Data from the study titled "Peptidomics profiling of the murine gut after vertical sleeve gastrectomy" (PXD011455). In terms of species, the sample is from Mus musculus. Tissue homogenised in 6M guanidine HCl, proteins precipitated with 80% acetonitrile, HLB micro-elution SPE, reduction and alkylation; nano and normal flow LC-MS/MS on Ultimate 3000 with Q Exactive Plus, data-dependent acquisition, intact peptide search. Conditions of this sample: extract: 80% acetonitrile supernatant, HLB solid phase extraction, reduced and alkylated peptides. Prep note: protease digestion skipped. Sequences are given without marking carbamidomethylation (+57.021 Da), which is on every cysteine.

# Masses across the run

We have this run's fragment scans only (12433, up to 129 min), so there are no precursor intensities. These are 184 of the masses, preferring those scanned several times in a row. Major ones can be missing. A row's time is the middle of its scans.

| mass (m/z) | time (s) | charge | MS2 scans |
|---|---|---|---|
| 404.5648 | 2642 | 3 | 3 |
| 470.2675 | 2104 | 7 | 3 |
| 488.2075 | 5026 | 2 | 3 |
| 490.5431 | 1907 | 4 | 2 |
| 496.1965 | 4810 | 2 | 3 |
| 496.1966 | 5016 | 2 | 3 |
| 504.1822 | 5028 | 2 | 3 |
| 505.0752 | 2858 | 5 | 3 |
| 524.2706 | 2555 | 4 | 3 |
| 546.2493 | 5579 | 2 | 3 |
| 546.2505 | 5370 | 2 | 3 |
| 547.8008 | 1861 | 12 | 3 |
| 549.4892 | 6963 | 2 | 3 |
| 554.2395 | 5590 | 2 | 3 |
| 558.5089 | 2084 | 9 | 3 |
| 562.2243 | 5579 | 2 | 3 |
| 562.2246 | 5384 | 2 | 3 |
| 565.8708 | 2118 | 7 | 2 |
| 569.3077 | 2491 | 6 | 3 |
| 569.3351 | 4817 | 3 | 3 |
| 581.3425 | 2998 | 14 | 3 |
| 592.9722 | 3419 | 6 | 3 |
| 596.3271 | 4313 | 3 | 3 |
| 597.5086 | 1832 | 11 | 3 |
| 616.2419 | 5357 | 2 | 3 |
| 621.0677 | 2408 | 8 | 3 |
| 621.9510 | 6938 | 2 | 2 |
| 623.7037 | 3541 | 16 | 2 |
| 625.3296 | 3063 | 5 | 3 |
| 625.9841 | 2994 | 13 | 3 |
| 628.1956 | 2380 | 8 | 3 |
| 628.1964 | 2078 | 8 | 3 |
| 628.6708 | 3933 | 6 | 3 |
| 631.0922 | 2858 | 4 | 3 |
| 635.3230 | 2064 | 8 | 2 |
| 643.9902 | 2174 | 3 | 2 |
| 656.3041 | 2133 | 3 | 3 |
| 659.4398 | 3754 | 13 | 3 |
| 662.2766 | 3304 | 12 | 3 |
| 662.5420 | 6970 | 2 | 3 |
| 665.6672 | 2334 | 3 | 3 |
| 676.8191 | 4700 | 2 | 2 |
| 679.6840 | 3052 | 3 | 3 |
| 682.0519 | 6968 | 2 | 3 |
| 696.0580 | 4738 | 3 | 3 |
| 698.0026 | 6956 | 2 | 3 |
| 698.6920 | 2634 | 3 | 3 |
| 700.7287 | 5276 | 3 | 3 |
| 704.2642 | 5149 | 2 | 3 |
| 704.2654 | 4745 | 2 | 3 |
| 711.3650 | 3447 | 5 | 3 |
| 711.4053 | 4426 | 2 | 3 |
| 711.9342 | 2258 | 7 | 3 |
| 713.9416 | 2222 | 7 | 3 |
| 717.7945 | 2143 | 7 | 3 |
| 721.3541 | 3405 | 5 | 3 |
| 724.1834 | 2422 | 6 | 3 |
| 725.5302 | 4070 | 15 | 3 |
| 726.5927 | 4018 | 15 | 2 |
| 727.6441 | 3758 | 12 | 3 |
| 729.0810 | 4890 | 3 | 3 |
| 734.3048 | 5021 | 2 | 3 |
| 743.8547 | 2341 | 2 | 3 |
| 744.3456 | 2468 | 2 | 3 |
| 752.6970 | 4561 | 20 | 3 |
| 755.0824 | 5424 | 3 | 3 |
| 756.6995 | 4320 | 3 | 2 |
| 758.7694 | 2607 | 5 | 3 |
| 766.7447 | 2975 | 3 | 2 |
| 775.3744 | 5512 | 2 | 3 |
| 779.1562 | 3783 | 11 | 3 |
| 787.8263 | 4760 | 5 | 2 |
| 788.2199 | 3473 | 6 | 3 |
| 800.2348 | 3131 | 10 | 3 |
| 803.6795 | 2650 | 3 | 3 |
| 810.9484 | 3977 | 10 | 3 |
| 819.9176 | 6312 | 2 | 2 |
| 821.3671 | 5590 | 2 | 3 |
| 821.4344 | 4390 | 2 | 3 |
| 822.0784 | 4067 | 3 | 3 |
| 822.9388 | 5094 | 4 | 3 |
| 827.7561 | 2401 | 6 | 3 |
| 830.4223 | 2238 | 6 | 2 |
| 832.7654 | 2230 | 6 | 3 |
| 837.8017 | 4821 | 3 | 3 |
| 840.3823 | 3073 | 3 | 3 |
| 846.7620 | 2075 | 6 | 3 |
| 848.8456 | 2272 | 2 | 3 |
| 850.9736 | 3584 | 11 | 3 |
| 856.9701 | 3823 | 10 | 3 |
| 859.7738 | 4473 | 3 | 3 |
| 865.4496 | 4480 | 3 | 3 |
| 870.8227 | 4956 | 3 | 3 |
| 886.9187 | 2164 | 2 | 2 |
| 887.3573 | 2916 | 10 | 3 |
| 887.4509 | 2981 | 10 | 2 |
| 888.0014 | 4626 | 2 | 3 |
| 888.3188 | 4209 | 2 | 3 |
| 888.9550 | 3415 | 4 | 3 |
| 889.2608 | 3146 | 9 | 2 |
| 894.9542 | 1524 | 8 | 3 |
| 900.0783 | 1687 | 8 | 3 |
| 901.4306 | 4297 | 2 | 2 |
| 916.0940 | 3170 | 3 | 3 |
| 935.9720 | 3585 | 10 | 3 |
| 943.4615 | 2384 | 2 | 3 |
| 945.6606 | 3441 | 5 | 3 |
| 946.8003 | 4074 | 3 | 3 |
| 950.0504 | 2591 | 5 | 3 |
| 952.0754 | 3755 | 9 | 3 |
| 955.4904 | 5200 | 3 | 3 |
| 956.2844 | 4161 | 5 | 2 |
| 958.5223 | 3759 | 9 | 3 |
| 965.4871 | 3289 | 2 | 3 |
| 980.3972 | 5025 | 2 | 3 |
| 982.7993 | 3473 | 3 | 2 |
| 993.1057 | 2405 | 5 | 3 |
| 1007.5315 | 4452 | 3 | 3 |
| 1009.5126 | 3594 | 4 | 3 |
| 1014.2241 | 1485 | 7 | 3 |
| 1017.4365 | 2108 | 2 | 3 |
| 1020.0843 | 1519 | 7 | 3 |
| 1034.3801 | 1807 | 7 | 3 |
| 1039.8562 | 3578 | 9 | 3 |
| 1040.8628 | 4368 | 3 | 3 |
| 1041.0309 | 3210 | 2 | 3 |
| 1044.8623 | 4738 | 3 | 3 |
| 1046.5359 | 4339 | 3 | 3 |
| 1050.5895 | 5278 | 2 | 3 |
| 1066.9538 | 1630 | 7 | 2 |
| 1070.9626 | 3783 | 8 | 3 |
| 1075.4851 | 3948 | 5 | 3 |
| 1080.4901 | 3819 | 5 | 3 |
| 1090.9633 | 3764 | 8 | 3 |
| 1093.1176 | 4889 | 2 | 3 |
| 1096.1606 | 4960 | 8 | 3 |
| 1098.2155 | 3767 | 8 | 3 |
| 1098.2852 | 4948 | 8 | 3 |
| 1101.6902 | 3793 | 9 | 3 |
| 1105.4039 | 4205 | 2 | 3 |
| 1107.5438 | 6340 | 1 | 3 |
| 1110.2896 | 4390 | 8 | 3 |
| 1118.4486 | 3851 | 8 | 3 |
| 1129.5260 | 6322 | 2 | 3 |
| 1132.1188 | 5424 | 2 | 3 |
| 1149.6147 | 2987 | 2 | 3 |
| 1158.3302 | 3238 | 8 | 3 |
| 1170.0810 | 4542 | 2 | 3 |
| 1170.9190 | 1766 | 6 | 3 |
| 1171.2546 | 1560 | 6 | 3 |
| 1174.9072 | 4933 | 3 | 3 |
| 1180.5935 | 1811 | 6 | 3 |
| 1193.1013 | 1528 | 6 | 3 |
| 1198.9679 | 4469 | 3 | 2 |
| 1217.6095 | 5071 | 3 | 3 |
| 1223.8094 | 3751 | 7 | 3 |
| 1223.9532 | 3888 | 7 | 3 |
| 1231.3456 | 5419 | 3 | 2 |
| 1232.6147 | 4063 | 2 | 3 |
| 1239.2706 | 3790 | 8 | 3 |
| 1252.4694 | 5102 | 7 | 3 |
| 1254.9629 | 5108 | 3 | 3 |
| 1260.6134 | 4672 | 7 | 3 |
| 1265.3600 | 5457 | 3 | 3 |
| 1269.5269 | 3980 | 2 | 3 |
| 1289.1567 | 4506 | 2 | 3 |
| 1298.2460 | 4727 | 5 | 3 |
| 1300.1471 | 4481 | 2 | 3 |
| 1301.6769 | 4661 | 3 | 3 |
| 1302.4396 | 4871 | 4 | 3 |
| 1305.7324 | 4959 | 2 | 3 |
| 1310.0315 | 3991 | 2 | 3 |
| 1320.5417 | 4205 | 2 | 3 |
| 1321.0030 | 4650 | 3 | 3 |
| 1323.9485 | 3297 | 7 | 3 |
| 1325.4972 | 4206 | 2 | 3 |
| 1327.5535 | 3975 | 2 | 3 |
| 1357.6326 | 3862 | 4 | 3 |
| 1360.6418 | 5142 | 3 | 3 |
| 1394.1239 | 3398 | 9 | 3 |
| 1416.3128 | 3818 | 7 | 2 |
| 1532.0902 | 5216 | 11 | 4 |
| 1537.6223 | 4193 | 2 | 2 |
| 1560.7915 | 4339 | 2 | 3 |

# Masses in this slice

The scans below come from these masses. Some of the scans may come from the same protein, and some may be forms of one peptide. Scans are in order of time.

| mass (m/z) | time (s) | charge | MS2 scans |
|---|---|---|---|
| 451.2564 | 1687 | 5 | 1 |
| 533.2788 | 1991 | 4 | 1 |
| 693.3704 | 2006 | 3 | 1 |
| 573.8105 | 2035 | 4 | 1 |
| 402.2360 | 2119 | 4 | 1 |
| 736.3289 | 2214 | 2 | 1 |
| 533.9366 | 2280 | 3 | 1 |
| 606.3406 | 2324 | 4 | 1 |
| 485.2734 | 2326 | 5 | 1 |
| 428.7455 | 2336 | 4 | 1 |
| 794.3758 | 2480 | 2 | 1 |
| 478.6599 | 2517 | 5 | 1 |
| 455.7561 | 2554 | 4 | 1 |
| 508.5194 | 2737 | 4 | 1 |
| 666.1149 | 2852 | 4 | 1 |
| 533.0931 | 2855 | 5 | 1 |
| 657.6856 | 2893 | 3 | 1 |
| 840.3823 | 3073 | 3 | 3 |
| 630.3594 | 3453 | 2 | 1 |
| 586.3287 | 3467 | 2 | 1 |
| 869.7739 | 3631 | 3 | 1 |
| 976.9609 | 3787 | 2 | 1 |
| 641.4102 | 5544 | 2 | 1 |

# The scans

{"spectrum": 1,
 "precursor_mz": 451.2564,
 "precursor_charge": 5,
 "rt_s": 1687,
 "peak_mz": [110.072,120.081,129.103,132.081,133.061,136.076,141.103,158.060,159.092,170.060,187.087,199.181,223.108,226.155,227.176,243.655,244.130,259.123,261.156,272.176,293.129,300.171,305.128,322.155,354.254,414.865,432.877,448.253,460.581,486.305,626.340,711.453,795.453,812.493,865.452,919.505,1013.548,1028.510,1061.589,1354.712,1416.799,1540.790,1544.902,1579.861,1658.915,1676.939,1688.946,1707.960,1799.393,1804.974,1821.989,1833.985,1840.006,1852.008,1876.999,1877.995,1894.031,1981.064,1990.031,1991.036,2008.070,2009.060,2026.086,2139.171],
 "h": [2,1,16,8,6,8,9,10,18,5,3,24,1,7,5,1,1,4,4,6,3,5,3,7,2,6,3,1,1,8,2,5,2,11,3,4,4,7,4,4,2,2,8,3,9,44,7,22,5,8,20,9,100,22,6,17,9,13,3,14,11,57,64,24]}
Matches: {"LLWYSSKRKYDTPKPKKN": "confident, 99%"}
Protein: Translocon-associated protein subunit beta (Ssr2, Q9CPW5)
Identified fragments:
133.061 → y1+
136.076 → Y immonium
159.092 → W immonium
199.181 → a2+
226.155 → internal-PK
227.176 → b2+
243.655 → y4++
244.130 → y2-NH3+
261.156 → y2+
272.176 → internal-LW-CO
300.171 → internal-LW
486.305 → y4+
711.453 → y6+
795.453 → y13++
812.493 → y7+
1013.548 → y16++
1658.915 → y14-H2O+
1676.939 → y14+
1821.989 → y15-H2O+
1840.006 → y15+
2008.070 → y16-H2O+
2009.060 → y16-NH3+
2026.086 → y16+
2139.171 → y17+

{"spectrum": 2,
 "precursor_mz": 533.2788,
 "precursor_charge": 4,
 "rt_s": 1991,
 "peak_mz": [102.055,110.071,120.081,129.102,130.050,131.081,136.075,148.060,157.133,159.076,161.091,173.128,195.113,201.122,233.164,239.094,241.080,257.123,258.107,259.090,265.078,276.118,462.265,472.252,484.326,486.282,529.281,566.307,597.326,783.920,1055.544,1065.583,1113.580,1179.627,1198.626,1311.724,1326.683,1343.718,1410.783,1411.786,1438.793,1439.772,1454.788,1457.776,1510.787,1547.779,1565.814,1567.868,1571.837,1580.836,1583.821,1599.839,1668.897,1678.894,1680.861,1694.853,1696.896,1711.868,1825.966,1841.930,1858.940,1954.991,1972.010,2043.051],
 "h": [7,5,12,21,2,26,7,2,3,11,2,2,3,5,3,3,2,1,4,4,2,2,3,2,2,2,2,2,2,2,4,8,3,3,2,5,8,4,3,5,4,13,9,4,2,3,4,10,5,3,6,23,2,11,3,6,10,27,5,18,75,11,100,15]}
Matches: no peptide assigned

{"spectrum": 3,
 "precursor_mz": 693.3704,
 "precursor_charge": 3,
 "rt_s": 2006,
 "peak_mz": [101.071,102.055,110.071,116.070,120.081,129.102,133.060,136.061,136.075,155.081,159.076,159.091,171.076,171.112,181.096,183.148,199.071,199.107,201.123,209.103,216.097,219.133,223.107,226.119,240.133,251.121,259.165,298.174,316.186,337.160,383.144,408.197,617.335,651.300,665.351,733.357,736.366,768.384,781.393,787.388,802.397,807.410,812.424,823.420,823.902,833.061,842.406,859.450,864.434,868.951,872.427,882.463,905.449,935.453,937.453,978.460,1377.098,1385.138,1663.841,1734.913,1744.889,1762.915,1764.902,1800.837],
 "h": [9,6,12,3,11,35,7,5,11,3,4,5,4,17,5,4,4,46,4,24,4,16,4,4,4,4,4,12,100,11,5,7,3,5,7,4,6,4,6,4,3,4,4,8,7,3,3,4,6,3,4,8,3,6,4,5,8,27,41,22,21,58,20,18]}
Matches: {"AHQAKEAAQKAVNSATGVPTV": "confident, 99%"}
Protein: Polyadenylate-binding protein 1 (Pabpc1, P29341)
Identified fragments:
101.071 → Q immonium
102.055 → E immonium
110.071 → H immonium
159.076 → internal-SA
171.112 → internal-AV
181.096 → internal-PT-H2O
199.107 → internal-PT
201.123 → y2-H2O+
209.103 → b2+
219.133 → y2+
298.174 → y3-H2O+
316.186 → y3+
337.160 → b3+
408.197 → b4+
617.335 → b12++
665.351 → b13-H2O++
736.366 → b7+
807.410 → b8+
823.420 → b17-H2O++
823.902 → b17-NH3++
1663.841 → b17+
1734.913 → a18+
1744.889 → b18-H2O+
1762.915 → b18+

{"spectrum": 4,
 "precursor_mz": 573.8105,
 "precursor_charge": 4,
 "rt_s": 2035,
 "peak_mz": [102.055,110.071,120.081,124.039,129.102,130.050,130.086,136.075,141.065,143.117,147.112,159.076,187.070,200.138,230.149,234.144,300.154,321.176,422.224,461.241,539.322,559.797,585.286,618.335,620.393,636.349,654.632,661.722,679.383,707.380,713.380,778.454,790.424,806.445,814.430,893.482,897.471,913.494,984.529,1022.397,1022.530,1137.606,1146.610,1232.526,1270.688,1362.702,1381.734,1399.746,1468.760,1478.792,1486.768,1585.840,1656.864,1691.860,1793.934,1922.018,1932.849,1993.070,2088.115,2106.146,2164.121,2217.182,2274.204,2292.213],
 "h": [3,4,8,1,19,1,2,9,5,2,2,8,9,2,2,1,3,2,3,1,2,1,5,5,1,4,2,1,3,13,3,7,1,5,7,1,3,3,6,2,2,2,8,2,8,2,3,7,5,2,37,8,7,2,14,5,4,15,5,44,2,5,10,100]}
Matches: {"GELAKHAVSEGTKAVTKYTSSK": "confident, 99%"}
Protein: H2B.U histone 2 (H2bu2, Q9D2U9) (or a close relative)
Identified fragments:
102.055 → E immonium
110.071 → H immonium
129.102 → y1-H2O+
130.086 → y1-NH3+
136.075 → Y immonium
147.112 → y1+
159.076 → a2+
187.070 → b2+
200.138 → internal-AK
230.149 → internal-TK
234.144 → y2+
300.154 → b3+
321.176 → y3+
422.224 → y4+
585.286 → y5+
618.335 → b6-H2O+
636.349 → b6+
679.383 → a7+
707.380 → b7+
713.380 → y6+
778.454 → a8+
790.424 → b16++
806.445 → b8+
814.430 → y7+
893.482 → b9+
897.471 → y17++
913.494 → y8+
984.529 → y9+
1022.530 → b10+
1146.610 → prec++
1270.688 → y12+
1362.702 → b14-NH3+
1381.734 → y13-H2O+
1399.746 → y13+
1468.760 → y14-H2O+
1478.792 → b15+
1486.768 → y14+
1585.840 → y15+
1656.864 → y16+
1793.934 → y17+
1922.018 → y18+
1993.070 → y19+
2106.146 → y20+
2217.182 → y21-H2O+
2292.213 → prec+

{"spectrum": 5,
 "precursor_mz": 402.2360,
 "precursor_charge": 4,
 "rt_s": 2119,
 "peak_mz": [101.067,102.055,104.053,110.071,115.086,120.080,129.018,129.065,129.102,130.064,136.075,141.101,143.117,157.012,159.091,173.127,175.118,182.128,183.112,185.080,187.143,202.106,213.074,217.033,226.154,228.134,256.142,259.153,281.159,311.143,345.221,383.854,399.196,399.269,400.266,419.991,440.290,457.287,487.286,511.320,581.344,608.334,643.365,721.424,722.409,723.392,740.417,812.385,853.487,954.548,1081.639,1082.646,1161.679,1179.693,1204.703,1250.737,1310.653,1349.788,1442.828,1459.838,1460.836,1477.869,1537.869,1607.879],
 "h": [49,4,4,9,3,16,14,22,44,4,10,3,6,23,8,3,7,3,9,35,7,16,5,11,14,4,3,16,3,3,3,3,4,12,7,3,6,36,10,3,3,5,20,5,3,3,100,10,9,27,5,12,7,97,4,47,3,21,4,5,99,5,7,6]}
Matches: {"GAQVAPKTLPWGPKR": "confident, 99%"}
Protein: Vigilin (Hdlbp, Q8VDJ3)
Identified fragments:
129.065 → b2+
159.091 → W immonium
175.118 → y1+
226.154 → internal-PK
228.134 → internal-QV
400.266 → y3+
457.287 → y4+
581.344 → y10-H2O++
643.365 → y5+
723.392 → y6-NH3+
740.417 → y6+
954.548 → y8+
1082.646 → y9+
1161.679 → y10-H2O+
1179.693 → y10+
1250.737 → y11+
1349.788 → y12+
1459.838 → y13-H2O+
1460.836 → y13-NH3+
1477.869 → y13+

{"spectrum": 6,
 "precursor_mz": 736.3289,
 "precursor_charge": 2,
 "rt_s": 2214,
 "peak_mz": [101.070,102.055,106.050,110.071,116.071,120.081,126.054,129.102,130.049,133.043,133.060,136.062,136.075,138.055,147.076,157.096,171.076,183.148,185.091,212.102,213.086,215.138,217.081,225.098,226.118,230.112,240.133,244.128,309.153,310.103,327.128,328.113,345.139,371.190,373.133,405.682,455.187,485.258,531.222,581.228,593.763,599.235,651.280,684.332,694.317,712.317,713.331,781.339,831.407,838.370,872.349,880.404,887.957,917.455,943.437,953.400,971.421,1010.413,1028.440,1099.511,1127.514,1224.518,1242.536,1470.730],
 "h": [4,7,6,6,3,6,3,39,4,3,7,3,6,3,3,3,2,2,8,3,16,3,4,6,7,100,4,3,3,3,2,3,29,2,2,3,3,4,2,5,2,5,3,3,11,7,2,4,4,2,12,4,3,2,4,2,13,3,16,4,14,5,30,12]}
Matches: {"SHTEGSLCVGVDPN": "confident, 99%"}
Protein: Carboxypeptidase A1 (Cpa1, Q7TPZ8)
Identified fragments:
102.055 → E immonium
110.071 → H immonium
129.102 → internal-VG-CO
133.043 → C(cam) immonium
133.060 → y1+
157.096 → internal-VG
212.102 → y2-H2O+
213.086 → y2-NH3+
225.098 → b2+
230.112 → y2+
327.128 → y3-H2O+
328.113 → y3-NH3+
345.139 → y3+
371.190 → internal-VGVD
455.187 → b4+
581.228 → b6-H2O+
599.235 → b6+
684.332 → a7+
694.317 → b7-H2O+
712.317 → b7+
872.349 → b8+
953.400 → b9-H2O+
971.421 → b9+
1028.440 → b10+
1099.511 → a11+
1127.514 → b11+
1224.518 → b12-H2O+
1242.536 → b12+

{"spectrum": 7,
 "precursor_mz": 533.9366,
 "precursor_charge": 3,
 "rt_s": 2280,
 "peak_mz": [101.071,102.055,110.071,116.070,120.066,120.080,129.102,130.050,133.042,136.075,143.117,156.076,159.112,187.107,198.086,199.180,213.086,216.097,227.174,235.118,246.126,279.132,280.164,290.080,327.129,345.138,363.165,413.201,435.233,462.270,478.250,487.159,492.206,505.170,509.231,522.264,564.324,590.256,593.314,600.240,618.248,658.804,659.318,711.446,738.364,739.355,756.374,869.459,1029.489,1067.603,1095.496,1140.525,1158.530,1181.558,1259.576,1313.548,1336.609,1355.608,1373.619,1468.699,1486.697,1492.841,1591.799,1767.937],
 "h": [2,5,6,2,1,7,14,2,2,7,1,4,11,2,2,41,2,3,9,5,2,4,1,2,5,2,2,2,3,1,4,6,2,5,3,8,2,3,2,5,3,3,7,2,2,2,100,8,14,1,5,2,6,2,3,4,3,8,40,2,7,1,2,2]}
Matches: {"IIGGTECIPHSRPY": "confident, 99%"}
Protein: Chymase (Cma1, P21844)
Identified fragments:
102.055 → E immonium
110.071 → H immonium
133.042 → C(cam) immonium
136.075 → Y immonium
198.086 → internal-GGT-H2O
199.180 → a2+
216.097 → internal-GGT
227.174 → b2+
235.118 → internal-PH
279.132 → y2+
290.080 → internal-EC
345.138 → internal-GGTE
435.233 → y3+
478.250 → internal-PHSR
522.264 → y4+
658.804 → y11++
659.318 → y5+
738.364 → y6-H2O+
739.355 → y6-NH3+
756.374 → y6+
869.459 → y7+
1029.489 → y8+
1140.525 → y9-H2O+
1158.530 → y9+
1259.576 → y10+
1355.608 → y12-H2O+
1373.619 → y12+
1468.699 → y13-H2O+
1486.697 → y13+

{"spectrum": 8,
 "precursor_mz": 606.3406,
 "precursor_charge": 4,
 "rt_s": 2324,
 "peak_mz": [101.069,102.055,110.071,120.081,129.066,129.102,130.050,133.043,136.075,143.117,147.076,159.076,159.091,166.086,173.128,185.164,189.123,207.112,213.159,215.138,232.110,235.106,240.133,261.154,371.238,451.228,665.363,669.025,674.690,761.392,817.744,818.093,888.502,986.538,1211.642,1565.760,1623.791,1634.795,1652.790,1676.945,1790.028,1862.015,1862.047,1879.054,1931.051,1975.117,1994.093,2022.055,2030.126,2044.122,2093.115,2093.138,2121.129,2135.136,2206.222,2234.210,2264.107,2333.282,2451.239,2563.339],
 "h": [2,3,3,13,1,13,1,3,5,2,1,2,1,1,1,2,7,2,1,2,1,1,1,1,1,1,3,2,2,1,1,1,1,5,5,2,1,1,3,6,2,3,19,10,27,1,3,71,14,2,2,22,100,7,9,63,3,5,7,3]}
Matches: {"KFFSRRAEEKIKGVGGACVLVA": "fairly confident, 90%"}
Protein: Large ribosomal subunit protein uL15 (Rpl27a, P14115)
Identified fragments:
101.069 → internal-GA-CO
102.055 → E immonium
120.081 → F immonium
129.066 → internal-GA
133.043 → C(cam) immonium
185.164 → internal-VL-CO
189.123 → y2+
207.112 → internal-FS-CO
213.159 → internal-VL
235.106 → internal-FS
674.690 → b18+++
1676.945 → b14+
1862.047 → b17+
2022.055 → b18+
2093.138 → a19+
2121.129 → b19+
2206.222 → a20+
2234.210 → b20+
2333.282 → b21+

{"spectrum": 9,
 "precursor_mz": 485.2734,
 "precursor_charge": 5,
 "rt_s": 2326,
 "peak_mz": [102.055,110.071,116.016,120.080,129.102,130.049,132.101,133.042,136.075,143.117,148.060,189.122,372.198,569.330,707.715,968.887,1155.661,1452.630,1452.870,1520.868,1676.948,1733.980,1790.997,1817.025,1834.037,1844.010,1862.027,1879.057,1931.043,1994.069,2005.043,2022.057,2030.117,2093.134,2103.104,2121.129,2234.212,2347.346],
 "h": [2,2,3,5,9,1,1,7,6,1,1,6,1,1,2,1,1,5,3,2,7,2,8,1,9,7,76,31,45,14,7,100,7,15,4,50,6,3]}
The same neutral mass as scan 8, at another charge and at about the same time. Recurring here: that scan's b14+, b17+, b18+, b19+, b20+ and y2+.
Matches: {"KFFSRRAEEKIKGVGGACVLVA": "fairly confident, 90%"}
Protein: Large ribosomal subunit protein uL15 (Rpl27a, P14115)
Identified fragments:
102.055 → E immonium
120.080 → F immonium
133.042 → C(cam) immonium
189.122 → y2+
707.715 → b19+++
1520.868 → b12+
1676.948 → b14+
1733.980 → b15+
1790.997 → b16+
1834.037 → a17+
1844.010 → b17-H2O+
1862.027 → b17+
1994.069 → a18+
2005.043 → b18-NH3+
2022.057 → b18+
2093.134 → a19+
2103.104 → b19-H2O+
2121.129 → b19+
2234.212 → b20+

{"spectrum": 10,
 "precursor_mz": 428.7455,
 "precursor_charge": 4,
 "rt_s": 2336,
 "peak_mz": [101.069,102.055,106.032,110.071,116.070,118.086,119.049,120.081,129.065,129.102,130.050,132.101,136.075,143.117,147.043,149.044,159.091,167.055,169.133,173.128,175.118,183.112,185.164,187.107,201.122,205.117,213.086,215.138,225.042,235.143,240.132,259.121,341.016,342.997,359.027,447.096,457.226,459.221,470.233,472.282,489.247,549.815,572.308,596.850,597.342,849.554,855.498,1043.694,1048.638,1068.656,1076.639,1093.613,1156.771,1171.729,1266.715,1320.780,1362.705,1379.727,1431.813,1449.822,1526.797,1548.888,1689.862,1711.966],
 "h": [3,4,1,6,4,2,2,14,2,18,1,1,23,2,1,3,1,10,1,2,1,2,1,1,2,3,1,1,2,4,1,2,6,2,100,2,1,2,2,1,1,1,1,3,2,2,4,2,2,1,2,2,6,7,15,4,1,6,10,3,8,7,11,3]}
Matches: {"YVEKVDELKKKYGI": "confident, 99%"}
Protein: Acyl-CoA-binding protein (Dbi, P31786)
Identified fragments:
102.055 → E immonium
132.101 → y1+
136.075 → Y immonium
235.143 → a2+
596.850 → y10++
849.554 → y7+
1093.613 → y9+
1320.780 → y11+
1431.813 → y12-H2O+
1449.822 → y12+
1548.888 → y13+

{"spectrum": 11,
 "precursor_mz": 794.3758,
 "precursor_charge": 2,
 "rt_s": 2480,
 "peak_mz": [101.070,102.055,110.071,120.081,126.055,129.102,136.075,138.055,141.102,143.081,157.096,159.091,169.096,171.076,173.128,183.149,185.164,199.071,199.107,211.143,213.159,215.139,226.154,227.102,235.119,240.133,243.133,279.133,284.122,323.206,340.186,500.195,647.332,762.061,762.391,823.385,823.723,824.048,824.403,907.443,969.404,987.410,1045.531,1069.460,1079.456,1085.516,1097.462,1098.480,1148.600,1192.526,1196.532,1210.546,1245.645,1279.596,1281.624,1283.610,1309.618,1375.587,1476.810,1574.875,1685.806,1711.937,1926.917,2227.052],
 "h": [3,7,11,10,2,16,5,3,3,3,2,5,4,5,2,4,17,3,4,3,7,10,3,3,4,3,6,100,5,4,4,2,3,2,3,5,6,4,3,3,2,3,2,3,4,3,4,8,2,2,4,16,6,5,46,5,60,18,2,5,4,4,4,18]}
Matches: {"IVGGYTCRESSVPY": "fairly confident, 90%"}
Protein: Anionic trypsin-2 (Prss2, P07146)
Identified fragments:
102.055 → E immonium
129.102 → internal-VG-CO
136.075 → Y immonium
157.096 → internal-VG
185.164 → a2+
213.159 → b2+
279.133 → y2+
907.443 → b8+
1098.480 → y9+
1192.526 → b11-H2O+
1210.546 → b11+
1281.624 → a12+
1309.618 → b12+
1375.587 → y12+

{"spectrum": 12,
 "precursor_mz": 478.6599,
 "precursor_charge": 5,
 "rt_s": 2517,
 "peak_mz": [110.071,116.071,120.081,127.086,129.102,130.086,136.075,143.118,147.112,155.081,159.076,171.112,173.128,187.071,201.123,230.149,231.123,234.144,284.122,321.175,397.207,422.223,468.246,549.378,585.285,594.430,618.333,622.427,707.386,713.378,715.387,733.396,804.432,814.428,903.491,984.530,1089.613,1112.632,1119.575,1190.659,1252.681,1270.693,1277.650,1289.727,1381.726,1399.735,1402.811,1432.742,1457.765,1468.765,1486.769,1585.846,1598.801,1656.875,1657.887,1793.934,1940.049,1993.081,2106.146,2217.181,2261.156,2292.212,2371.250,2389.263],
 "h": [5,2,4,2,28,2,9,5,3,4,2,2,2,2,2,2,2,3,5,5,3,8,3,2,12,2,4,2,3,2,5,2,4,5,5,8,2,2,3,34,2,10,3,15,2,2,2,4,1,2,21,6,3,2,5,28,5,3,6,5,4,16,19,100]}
Relative to scan 4, this peptide measures about 97.05 Da heavier. The peaks in common include scan 4's y9+, y12+, y13+, y14+, y15+, y16+, y17+ and y20+. Shifted by that mass: that scan's b2+ to 284.122 (b3+ here), b3+ to 397.207 (b4+ here), b6+ to 733.396 (b7+ here), b7+ to 804.432 (b8+ here), b10+ to 1119.575 (b11+ here).
Matches: {"PGELAKHAVSEGTKAVTKYTSSK": "confident, 99%"}
Protein: H2B.U histone 2 (H2bu2, Q9D2U9) (or a close relative)
Identified fragments:
110.071 → H immonium
127.086 → a2+
129.102 → y1-H2O+
130.086 → y1-NH3+
136.075 → Y immonium
143.118 → internal-AV-CO
147.112 → y1+
155.081 → b2+
159.076 → internal-GT
171.112 → internal-AV
173.128 → internal-VT-CO
187.071 → internal-GE
201.123 → internal-VT
230.149 → internal-TK
234.144 → y2+
284.122 → b3+
321.175 → y3+
397.207 → b4+
422.223 → y4+
468.246 → b5+
585.285 → y5+
713.378 → y6+
715.387 → b7-H2O+
733.396 → b7+
804.432 → b8+
814.428 → y7+
984.530 → y9+
1112.632 → y10+
1119.575 → b11+
1252.681 → y12-H2O+
1270.693 → y12+
1277.650 → b13+
1381.726 → y13-H2O+
1399.735 → y13+
1468.765 → y14-H2O+
1486.769 → y14+
1585.846 → y15+
1656.875 → y16+
1793.934 → y17+
2106.146 → y20+
2217.181 → y21-H2O+
2292.212 → y22+
2389.263 → prec+

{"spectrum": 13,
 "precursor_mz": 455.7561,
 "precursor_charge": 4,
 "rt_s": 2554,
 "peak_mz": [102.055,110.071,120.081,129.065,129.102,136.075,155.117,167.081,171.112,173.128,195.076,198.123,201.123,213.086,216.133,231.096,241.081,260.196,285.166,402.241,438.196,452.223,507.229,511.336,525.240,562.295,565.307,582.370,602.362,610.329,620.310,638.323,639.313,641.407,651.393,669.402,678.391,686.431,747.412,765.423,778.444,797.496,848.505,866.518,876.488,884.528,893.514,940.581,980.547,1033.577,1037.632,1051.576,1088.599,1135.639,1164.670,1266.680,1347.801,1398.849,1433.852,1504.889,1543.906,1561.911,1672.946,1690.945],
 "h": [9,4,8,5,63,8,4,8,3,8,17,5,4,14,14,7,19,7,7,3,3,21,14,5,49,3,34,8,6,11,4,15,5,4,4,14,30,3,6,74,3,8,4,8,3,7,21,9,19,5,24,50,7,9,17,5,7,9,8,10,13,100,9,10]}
Matches: {"EEGARLLASKSLLNRY": "confident, 99%"}
Protein: Translocon-associated protein subunit beta (Ssr2, Q9CPW5)
Identified fragments:
102.055 → a1+
129.065 → internal-GA
136.075 → Y immonium
173.128 → internal-SL-CO
198.123 → internal-SK-H2O
201.123 → internal-SL
216.133 → internal-SK
231.096 → a2+
241.081 → b2-H2O+
285.166 → internal-GAR
452.223 → y3+
525.240 → b5-H2O+
565.307 → y4+
638.323 → b6-H2O+
639.313 → b6-NH3+
678.391 → y5+
747.412 → y6-H2O+
765.423 → y6+
876.488 → y7-NH3+
893.514 → y7+
980.547 → y8+
1033.577 → y9-H2O+
1051.576 → y9+
1164.670 → y10+
1433.852 → y12+
1504.889 → y13+
1543.906 → y14-H2O+
1561.911 → y14+
1672.946 → y15-H2O+
1690.945 → y15+

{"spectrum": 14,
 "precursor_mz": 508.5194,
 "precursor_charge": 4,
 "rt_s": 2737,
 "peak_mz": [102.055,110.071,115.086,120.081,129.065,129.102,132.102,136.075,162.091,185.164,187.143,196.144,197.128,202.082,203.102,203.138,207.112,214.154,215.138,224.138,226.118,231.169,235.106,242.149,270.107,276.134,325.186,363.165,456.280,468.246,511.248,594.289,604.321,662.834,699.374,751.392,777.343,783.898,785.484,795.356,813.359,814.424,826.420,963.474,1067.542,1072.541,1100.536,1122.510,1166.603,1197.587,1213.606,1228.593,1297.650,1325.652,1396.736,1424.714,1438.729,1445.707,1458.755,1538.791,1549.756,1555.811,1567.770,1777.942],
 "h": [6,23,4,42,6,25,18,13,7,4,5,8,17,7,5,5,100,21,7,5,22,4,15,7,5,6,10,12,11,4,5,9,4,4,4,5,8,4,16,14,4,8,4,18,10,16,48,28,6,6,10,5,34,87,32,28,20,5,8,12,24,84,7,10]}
Matches: {"SFQLPAERFPQHHPQVI": "confident, 99%"}
Protein: Nidogen-1 (Nid1, P10493)
Identified fragments:
102.055 → E immonium
110.071 → H immonium
120.081 → F immonium
132.102 → y1+
207.112 → a2+
231.169 → y2+
235.106 → b2+
325.186 → internal-PQV
363.165 → b3+
456.280 → y4+
1438.729 → b12+
1458.755 → y12+
1538.791 → y13-NH3+
1555.811 → y13+

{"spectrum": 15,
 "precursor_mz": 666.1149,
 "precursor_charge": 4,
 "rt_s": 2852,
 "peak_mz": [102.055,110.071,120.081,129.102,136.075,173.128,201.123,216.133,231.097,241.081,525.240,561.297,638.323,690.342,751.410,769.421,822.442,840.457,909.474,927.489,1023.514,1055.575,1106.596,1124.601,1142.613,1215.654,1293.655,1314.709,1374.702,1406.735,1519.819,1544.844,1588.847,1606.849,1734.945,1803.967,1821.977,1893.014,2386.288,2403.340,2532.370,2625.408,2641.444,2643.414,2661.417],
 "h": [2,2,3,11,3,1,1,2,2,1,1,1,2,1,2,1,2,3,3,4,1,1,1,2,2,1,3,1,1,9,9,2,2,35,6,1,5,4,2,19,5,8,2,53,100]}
Against scan 13, the neutral mass is about 841.44 Da heavier. Shifted by that mass: that scan's y3+ to 1293.655 (y11+ here), y4+ to 1406.735 (y12+ here), y5+ to 1519.819 (y13+ here), y6+ to 1606.849 (y14+ here), y7+ to 1734.945 (y15+ here).
Matches: {"EEGARLLASKSLLNRYAVEGRDLT": "confident, 99%"}
Protein: Translocon-associated protein subunit beta (Ssr2, Q9CPW5)
Identified fragments:
102.055 → a1+
136.075 → Y immonium
173.128 → internal-SL-CO
201.123 → internal-SL
216.133 → internal-SK
231.097 → a2+
241.081 → b2-H2O+
525.240 → b5-H2O+
561.297 → y5+
638.323 → b6-H2O+
690.342 → y6+
751.410 → b7-H2O+
769.421 → b7+
822.442 → b8-H2O+
840.457 → b8+
909.474 → b9-H2O+
927.489 → b9+
1023.514 → y9+
1055.575 → b10+
1124.601 → b11-H2O+
1142.613 → b11+
1293.655 → y11+
1406.735 → y12+
1519.819 → y13+
1588.847 → y14-H2O+
1606.849 → y14+
1734.945 → y15+
1803.967 → y16-H2O+
1821.977 → y16+
1893.014 → y17+
2403.340 → y22+
2532.370 → y23+
2661.417 → prec+

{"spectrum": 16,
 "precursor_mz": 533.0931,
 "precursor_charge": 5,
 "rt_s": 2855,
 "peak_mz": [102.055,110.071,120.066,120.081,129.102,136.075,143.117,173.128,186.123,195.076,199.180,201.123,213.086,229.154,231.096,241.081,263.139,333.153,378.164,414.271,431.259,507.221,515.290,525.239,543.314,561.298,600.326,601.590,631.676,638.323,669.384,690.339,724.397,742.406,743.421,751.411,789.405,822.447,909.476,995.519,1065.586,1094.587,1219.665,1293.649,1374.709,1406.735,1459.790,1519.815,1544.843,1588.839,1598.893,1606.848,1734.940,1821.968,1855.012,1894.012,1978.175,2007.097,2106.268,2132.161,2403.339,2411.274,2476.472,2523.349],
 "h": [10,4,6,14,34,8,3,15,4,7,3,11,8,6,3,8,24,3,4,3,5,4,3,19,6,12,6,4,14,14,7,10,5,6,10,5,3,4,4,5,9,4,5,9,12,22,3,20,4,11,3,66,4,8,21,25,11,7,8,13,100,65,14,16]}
Same neutral mass as scan 15, in a different charge state and at about the same time. The peaks in common include that scan's y6+, y11+, y12+, y13+, y14+, y15+, y16+ and y22+.
Matches: {"EEGARLLASKSLLNRYAVEGRDLT": "confident, 99%"}
Protein: Translocon-associated protein subunit beta (Ssr2, Q9CPW5)
Identified fragments:
102.055 → a1+
120.066 → y1+
136.075 → Y immonium
173.128 → internal-SL-CO
201.123 → internal-SL
231.096 → a2+
241.081 → b2-H2O+
525.239 → b5-H2O+
561.298 → y5+
631.676 → y17+++
638.323 → b6-H2O+
690.339 → y6+
751.411 → b7-H2O+
789.405 → y7+
822.447 → b8-H2O+
909.476 → b9-H2O+
1293.649 → y11+
1406.735 → y12+
1519.815 → y13+
1588.839 → y14-H2O+
1606.848 → y14+
1734.940 → y15+
1821.968 → y16+
1855.012 → b17-H2O+
2403.339 → y22+
2411.274 → b22-H2O+

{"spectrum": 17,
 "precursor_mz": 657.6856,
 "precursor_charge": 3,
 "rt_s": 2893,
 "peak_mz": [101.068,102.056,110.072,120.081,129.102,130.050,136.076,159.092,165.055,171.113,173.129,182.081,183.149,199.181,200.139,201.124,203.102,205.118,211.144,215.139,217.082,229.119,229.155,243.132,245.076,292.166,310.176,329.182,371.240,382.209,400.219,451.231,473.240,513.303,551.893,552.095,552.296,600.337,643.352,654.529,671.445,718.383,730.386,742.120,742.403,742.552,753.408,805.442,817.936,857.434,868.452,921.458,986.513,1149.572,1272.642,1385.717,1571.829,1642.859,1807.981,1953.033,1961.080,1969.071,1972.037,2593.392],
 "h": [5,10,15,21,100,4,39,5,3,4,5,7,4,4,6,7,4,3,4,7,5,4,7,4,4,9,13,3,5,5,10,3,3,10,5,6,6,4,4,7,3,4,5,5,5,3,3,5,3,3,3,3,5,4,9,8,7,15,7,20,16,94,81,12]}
Matches: {"[Acetyl]-SAKAISEQTGKELLYKY": "confident, 99%"}
Protein: ATP-citrate synthase (Acly, Q91V92)
Identified fragments:
102.056 → a1+
130.050 → b1+
136.076 → Y immonium
182.081 → y1+
292.166 → y2-H2O+
310.176 → y2+
329.182 → b3+
382.209 → b4-H2O+
400.219 → b4+
473.240 → y3+
513.303 → b5+
600.337 → b6+
857.434 → b8+
1272.642 → b12+
1385.717 → b13+
1571.829 → y13+
1642.859 → y14+

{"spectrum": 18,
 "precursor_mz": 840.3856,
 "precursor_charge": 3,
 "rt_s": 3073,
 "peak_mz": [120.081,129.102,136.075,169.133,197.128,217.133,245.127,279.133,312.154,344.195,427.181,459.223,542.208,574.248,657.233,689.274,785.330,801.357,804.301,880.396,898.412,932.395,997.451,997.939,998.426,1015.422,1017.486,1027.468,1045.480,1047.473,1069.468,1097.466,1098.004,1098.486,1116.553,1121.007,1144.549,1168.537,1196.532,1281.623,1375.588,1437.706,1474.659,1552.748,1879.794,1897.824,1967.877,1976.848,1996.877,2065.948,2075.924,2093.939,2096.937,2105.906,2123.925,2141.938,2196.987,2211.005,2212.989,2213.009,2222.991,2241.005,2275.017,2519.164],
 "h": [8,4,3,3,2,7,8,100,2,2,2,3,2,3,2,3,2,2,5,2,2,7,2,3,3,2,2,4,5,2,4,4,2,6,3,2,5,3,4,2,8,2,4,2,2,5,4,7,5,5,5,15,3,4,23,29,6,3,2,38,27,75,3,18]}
Compared with scan 11, the neutral mass is about 931.40 Da heavier. The peaks in common include scan 11's y2+, y9+ and y12+. Moved by the same mass: scan 11's b2+ to 1144.549 (b10+ here), b11+ to 2141.938 (b19+ here), b12+ to 2241.005 (b20+ here).
Matches: {"FPVDDDDKIVGGYTCRESSVPY": "confident, 99%"}
Protein: Anionic trypsin-2 (Prss2, P07146)
Identified fragments:
120.081 → F immonium
136.075 → Y immonium
169.133 → internal-PV-CO
197.128 → internal-PV
217.133 → a2+
245.127 → b2+
279.133 → y2+
312.154 → internal-PVD
344.195 → b3+
427.181 → internal-PVDD
459.223 → b4+
542.208 → internal-PVDDD
574.248 → b5+
657.233 → internal-PVDDDD
689.274 → b6+
804.301 → b7+
932.395 → b8+
1017.486 → a9+
1027.468 → b9-H2O+
1045.480 → b9+
1098.486 → y9+
1116.553 → a10+
1121.007 → b20++
1144.549 → b10+
1375.588 → y12+
1474.659 → y13+
1967.877 → b17+
2123.925 → b19-H2O+
2141.938 → b19+
2213.009 → a20+
2222.991 → b20-H2O+
2241.005 → b20+
2275.017 → y20+

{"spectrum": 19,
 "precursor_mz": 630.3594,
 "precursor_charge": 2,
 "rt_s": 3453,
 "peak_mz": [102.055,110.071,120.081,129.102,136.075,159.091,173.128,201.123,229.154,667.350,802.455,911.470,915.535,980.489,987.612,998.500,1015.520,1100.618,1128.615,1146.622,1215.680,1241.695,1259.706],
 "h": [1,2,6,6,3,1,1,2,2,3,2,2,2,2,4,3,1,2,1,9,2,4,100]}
Matches: {"[Acetyl]-TERRVPFSLL": "fairly confident, 90%"}
Protein: Heat shock protein beta-1 (Hspb1, P14602)
Identified fragments:
102.055 → E immonium
120.081 → F immonium
667.350 → b5-NH3+
911.470 → b7-NH3+
987.612 → y8+
998.500 → b8-NH3+
1015.520 → b8+
1100.618 → a9+
1128.615 → b9+
1259.706 → prec+

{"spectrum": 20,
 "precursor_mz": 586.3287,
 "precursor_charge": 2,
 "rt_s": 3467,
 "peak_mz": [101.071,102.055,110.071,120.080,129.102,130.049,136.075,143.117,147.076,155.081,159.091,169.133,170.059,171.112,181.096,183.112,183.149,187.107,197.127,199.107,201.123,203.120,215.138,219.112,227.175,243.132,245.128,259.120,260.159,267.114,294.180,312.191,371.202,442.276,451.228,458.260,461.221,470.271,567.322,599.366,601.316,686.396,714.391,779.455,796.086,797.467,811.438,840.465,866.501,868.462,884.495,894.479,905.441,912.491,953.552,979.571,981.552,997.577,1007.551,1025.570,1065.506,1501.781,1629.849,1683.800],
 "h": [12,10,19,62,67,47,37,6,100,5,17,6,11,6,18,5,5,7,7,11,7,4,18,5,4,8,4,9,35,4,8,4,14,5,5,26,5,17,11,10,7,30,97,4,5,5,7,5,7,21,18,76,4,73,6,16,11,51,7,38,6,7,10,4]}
Matches: {"DVRVPFPTIQ": "confident, 98%"}
Protein: Carboxypeptidase A1 (Cpa1, Q7TPZ8)
Identified fragments:
101.071 → Q immonium
120.080 → F immonium
130.049 → y1-NH3+
147.076 → y1+
169.133 → internal-VP-CO
171.112 → internal-PT-CO
181.096 → internal-PT-H2O
187.107 → a2+
197.127 → internal-VP
199.107 → internal-PT
215.138 → internal-TI
243.132 → y2-NH3+
245.128 → internal-PF
260.159 → y2+
294.180 → internal-PTI-H2O
312.191 → internal-PTI
371.202 → b3+
442.276 → a4+
458.260 → y4+
470.271 → b4+
567.322 → b5+
686.396 → a6+
714.391 → b6+
811.438 → b7+
884.495 → a8+
894.479 → b8-H2O+
912.491 → b8+
997.577 → a9+
1025.570 → b9+

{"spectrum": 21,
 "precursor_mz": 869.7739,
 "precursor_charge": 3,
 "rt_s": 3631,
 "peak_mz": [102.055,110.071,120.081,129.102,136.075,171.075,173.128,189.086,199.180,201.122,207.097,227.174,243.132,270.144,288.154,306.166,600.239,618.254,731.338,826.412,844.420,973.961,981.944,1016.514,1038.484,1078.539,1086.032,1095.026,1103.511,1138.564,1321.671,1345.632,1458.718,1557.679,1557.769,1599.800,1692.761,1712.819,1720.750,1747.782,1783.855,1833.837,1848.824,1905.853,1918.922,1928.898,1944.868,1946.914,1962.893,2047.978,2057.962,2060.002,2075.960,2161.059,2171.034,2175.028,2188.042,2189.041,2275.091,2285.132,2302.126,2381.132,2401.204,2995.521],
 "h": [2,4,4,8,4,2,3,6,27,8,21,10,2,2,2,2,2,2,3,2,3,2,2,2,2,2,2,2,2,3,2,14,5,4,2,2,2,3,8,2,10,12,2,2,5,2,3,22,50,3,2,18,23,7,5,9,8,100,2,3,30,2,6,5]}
Matches: {"IIGGTECIPHSRPYMAYLEIVTS": "confident, 99%"}
Protein: Chymase (Cma1, P21844)
Identified fragments:
102.055 → E immonium
110.071 → H immonium
136.075 → Y immonium
173.128 → internal-VT-CO
189.086 → y2-H2O+
199.180 → a2+
201.122 → internal-VT
207.097 → y2+
227.174 → b2+
243.132 → internal-LE
288.154 → y3-H2O+
306.166 → y3+
731.338 → b7+
826.412 → b8-H2O+
844.420 → b8+
973.961 → b17++
1078.539 → b10+
1095.026 → b19++
1321.671 → b12+
1712.819 → b15+
1783.855 → b16+
1918.922 → a17+
1928.898 → b17-H2O+
1946.914 → b17+
2060.002 → b18+
2161.059 → a19+
2171.034 → b19-H2O+
2189.041 → b19+
2302.126 → b20+
2381.132 → y21+
2401.204 → b21+

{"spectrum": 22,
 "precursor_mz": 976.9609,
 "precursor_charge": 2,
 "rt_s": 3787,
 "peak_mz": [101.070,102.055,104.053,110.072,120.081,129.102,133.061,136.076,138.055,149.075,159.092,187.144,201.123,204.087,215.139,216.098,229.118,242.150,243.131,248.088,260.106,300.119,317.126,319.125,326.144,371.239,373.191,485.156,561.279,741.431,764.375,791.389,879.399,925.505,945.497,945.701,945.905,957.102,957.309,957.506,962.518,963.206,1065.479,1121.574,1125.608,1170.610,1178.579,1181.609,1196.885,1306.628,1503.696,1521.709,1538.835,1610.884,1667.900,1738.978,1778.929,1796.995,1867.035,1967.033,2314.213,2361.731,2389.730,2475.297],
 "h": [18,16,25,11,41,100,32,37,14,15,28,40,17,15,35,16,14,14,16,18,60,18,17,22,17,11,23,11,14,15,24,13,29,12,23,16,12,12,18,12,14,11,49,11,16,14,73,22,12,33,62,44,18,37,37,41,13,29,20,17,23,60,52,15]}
Matches: {"KVCNYVDWIQNTIADN": "confident, 99%"}
Protein: Anionic trypsin-2 (Prss2, P07146)
Identified fragments:
101.070 → Q immonium
133.061 → y1+
136.076 → Y immonium
159.092 → W immonium
248.088 → y2+
319.125 → y3+
764.375 → b6+
879.399 → b7+
1065.479 → b8+
1178.579 → b9+
1306.628 → b10+
1503.696 → b12-H2O+
1521.709 → b12+

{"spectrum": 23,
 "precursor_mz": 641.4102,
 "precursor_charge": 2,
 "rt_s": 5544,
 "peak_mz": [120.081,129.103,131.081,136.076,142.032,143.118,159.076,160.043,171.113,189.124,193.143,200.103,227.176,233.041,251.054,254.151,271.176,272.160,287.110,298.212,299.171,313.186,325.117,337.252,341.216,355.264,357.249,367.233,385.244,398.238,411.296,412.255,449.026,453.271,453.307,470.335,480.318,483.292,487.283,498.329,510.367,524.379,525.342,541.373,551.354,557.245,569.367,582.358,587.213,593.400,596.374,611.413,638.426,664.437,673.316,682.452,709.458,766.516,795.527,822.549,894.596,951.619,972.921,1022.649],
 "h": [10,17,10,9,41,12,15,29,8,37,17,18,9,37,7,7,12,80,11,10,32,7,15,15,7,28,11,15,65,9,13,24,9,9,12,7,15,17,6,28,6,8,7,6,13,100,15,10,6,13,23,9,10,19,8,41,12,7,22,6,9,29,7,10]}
Matches: {"SALLILALVGAAVA": "confident, 99%"}
Protein: Anionic trypsin-2 (Prss2, P07146)
Identified fragments:
131.081 → a2+
159.076 → b2+
171.113 → y2-H2O+
189.124 → y2+
200.103 → internal-GAA
254.151 → b3-H2O+
272.160 → b3+
298.212 → internal-ALL
299.171 → internal-VGAA
313.186 → y4-H2O+
341.216 → internal-ALVG
357.249 → a4+
367.233 → b4-H2O+
385.244 → b4+
411.296 → internal-ALLI
470.335 → a5+
480.318 → b5-H2O+
487.283 → y6+
498.329 → b5+
593.400 → b6-H2O+
611.413 → b6+
664.437 → b7-H2O+
682.452 → b7+
795.527 → b8+
894.596 → b9+
951.619 → b10+
1022.649 → b11+

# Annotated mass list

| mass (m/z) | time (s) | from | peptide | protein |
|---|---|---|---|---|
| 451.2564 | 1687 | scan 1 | LLWYSSKRKYDTPKPKKN | Ssr2 |
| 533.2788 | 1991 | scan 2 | unknown | - |
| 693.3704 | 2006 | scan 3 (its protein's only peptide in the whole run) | AHQAKEAAQKAVNSATGVPTV | Pabpc1 (rests on one peptide) |
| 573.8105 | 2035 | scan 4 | GELAKHAVSEGTKAVTKYTSSK | H2bu2 (or a close relative) |
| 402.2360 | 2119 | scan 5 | GAQVAPKTLPWGPKR | Hdlbp |
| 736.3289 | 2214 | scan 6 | SHTEGSLCVGVDPN | Cpa1 |
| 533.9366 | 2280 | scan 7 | IIGGTECIPHSRPY | Cma1 |
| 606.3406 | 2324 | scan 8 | KFFSRRAEEKIKGVGGACVLVA | Rpl27a |
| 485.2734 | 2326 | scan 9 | KFFSRRAEEKIKGVGGACVLVA | Rpl27a |
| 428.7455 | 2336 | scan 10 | YVEKVDELKKKYGI | Dbi |
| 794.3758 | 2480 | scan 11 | IVGGYTCRESSVPY | Prss2 |
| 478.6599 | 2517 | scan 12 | PGELAKHAVSEGTKAVTKYTSSK | H2bu2 (or a close relative) |
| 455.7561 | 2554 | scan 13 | EEGARLLASKSLLNRY | Ssr2 |
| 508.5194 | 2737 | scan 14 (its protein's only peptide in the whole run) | SFQLPAERFPQHHPQVI | Nid1 (rests on one peptide) |
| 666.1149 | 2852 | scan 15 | EEGARLLASKSLLNRYAVEGRDLT | Ssr2 |
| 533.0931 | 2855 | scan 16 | EEGARLLASKSLLNRYAVEGRDLT | Ssr2 |
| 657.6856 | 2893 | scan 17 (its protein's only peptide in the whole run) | [Acetyl]-SAKAISEQTGKELLYKY | Acly (rests on one peptide) |
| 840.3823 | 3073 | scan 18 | FPVDDDDKIVGGYTCRESSVPY | Prss2 |
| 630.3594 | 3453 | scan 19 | [Acetyl]-TERRVPFSLL | Hspb1 |
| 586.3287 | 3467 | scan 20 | DVRVPFPTIQ | Cpa1 |
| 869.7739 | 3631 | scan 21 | IIGGTECIPHSRPYMAYLEIVTS | Cma1 |
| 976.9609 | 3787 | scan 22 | KVCNYVDWIQNTIADN | Prss2 |
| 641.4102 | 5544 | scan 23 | SALLILALVGAAVA | Prss2 |

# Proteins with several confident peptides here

- Scans 1, 13, 15 and 16: 3 peptides of Translocon-associated protein subunit beta (Ssr2, Q9CPW5). These scans cover residues 18-41 and 166-183 of its 183 residues.
- Scans 4 and 12: 2 peptides of H2B.U histone 2 (H2bu2, Q9D2U9). These scans cover residues 104-126 of its 126 residues. Each could also come from a close relative.
- Scans 6 and 20: 2 peptides of Carboxypeptidase A1 (Cpa1, Q7TPZ8). These scans cover residues 64-73 and 241-254 of its 419 residues.
- Scans 7 and 21: 2 peptides of Chymase (Cma1, P21844). These scans cover residues 22-44 of its 247 residues.
- Scans 11, 18, 22 and 23: 4 peptides of Anionic trypsin-2 (Prss2, P07146). These scans cover residues 2-37 and 231-246 of its 246 residues.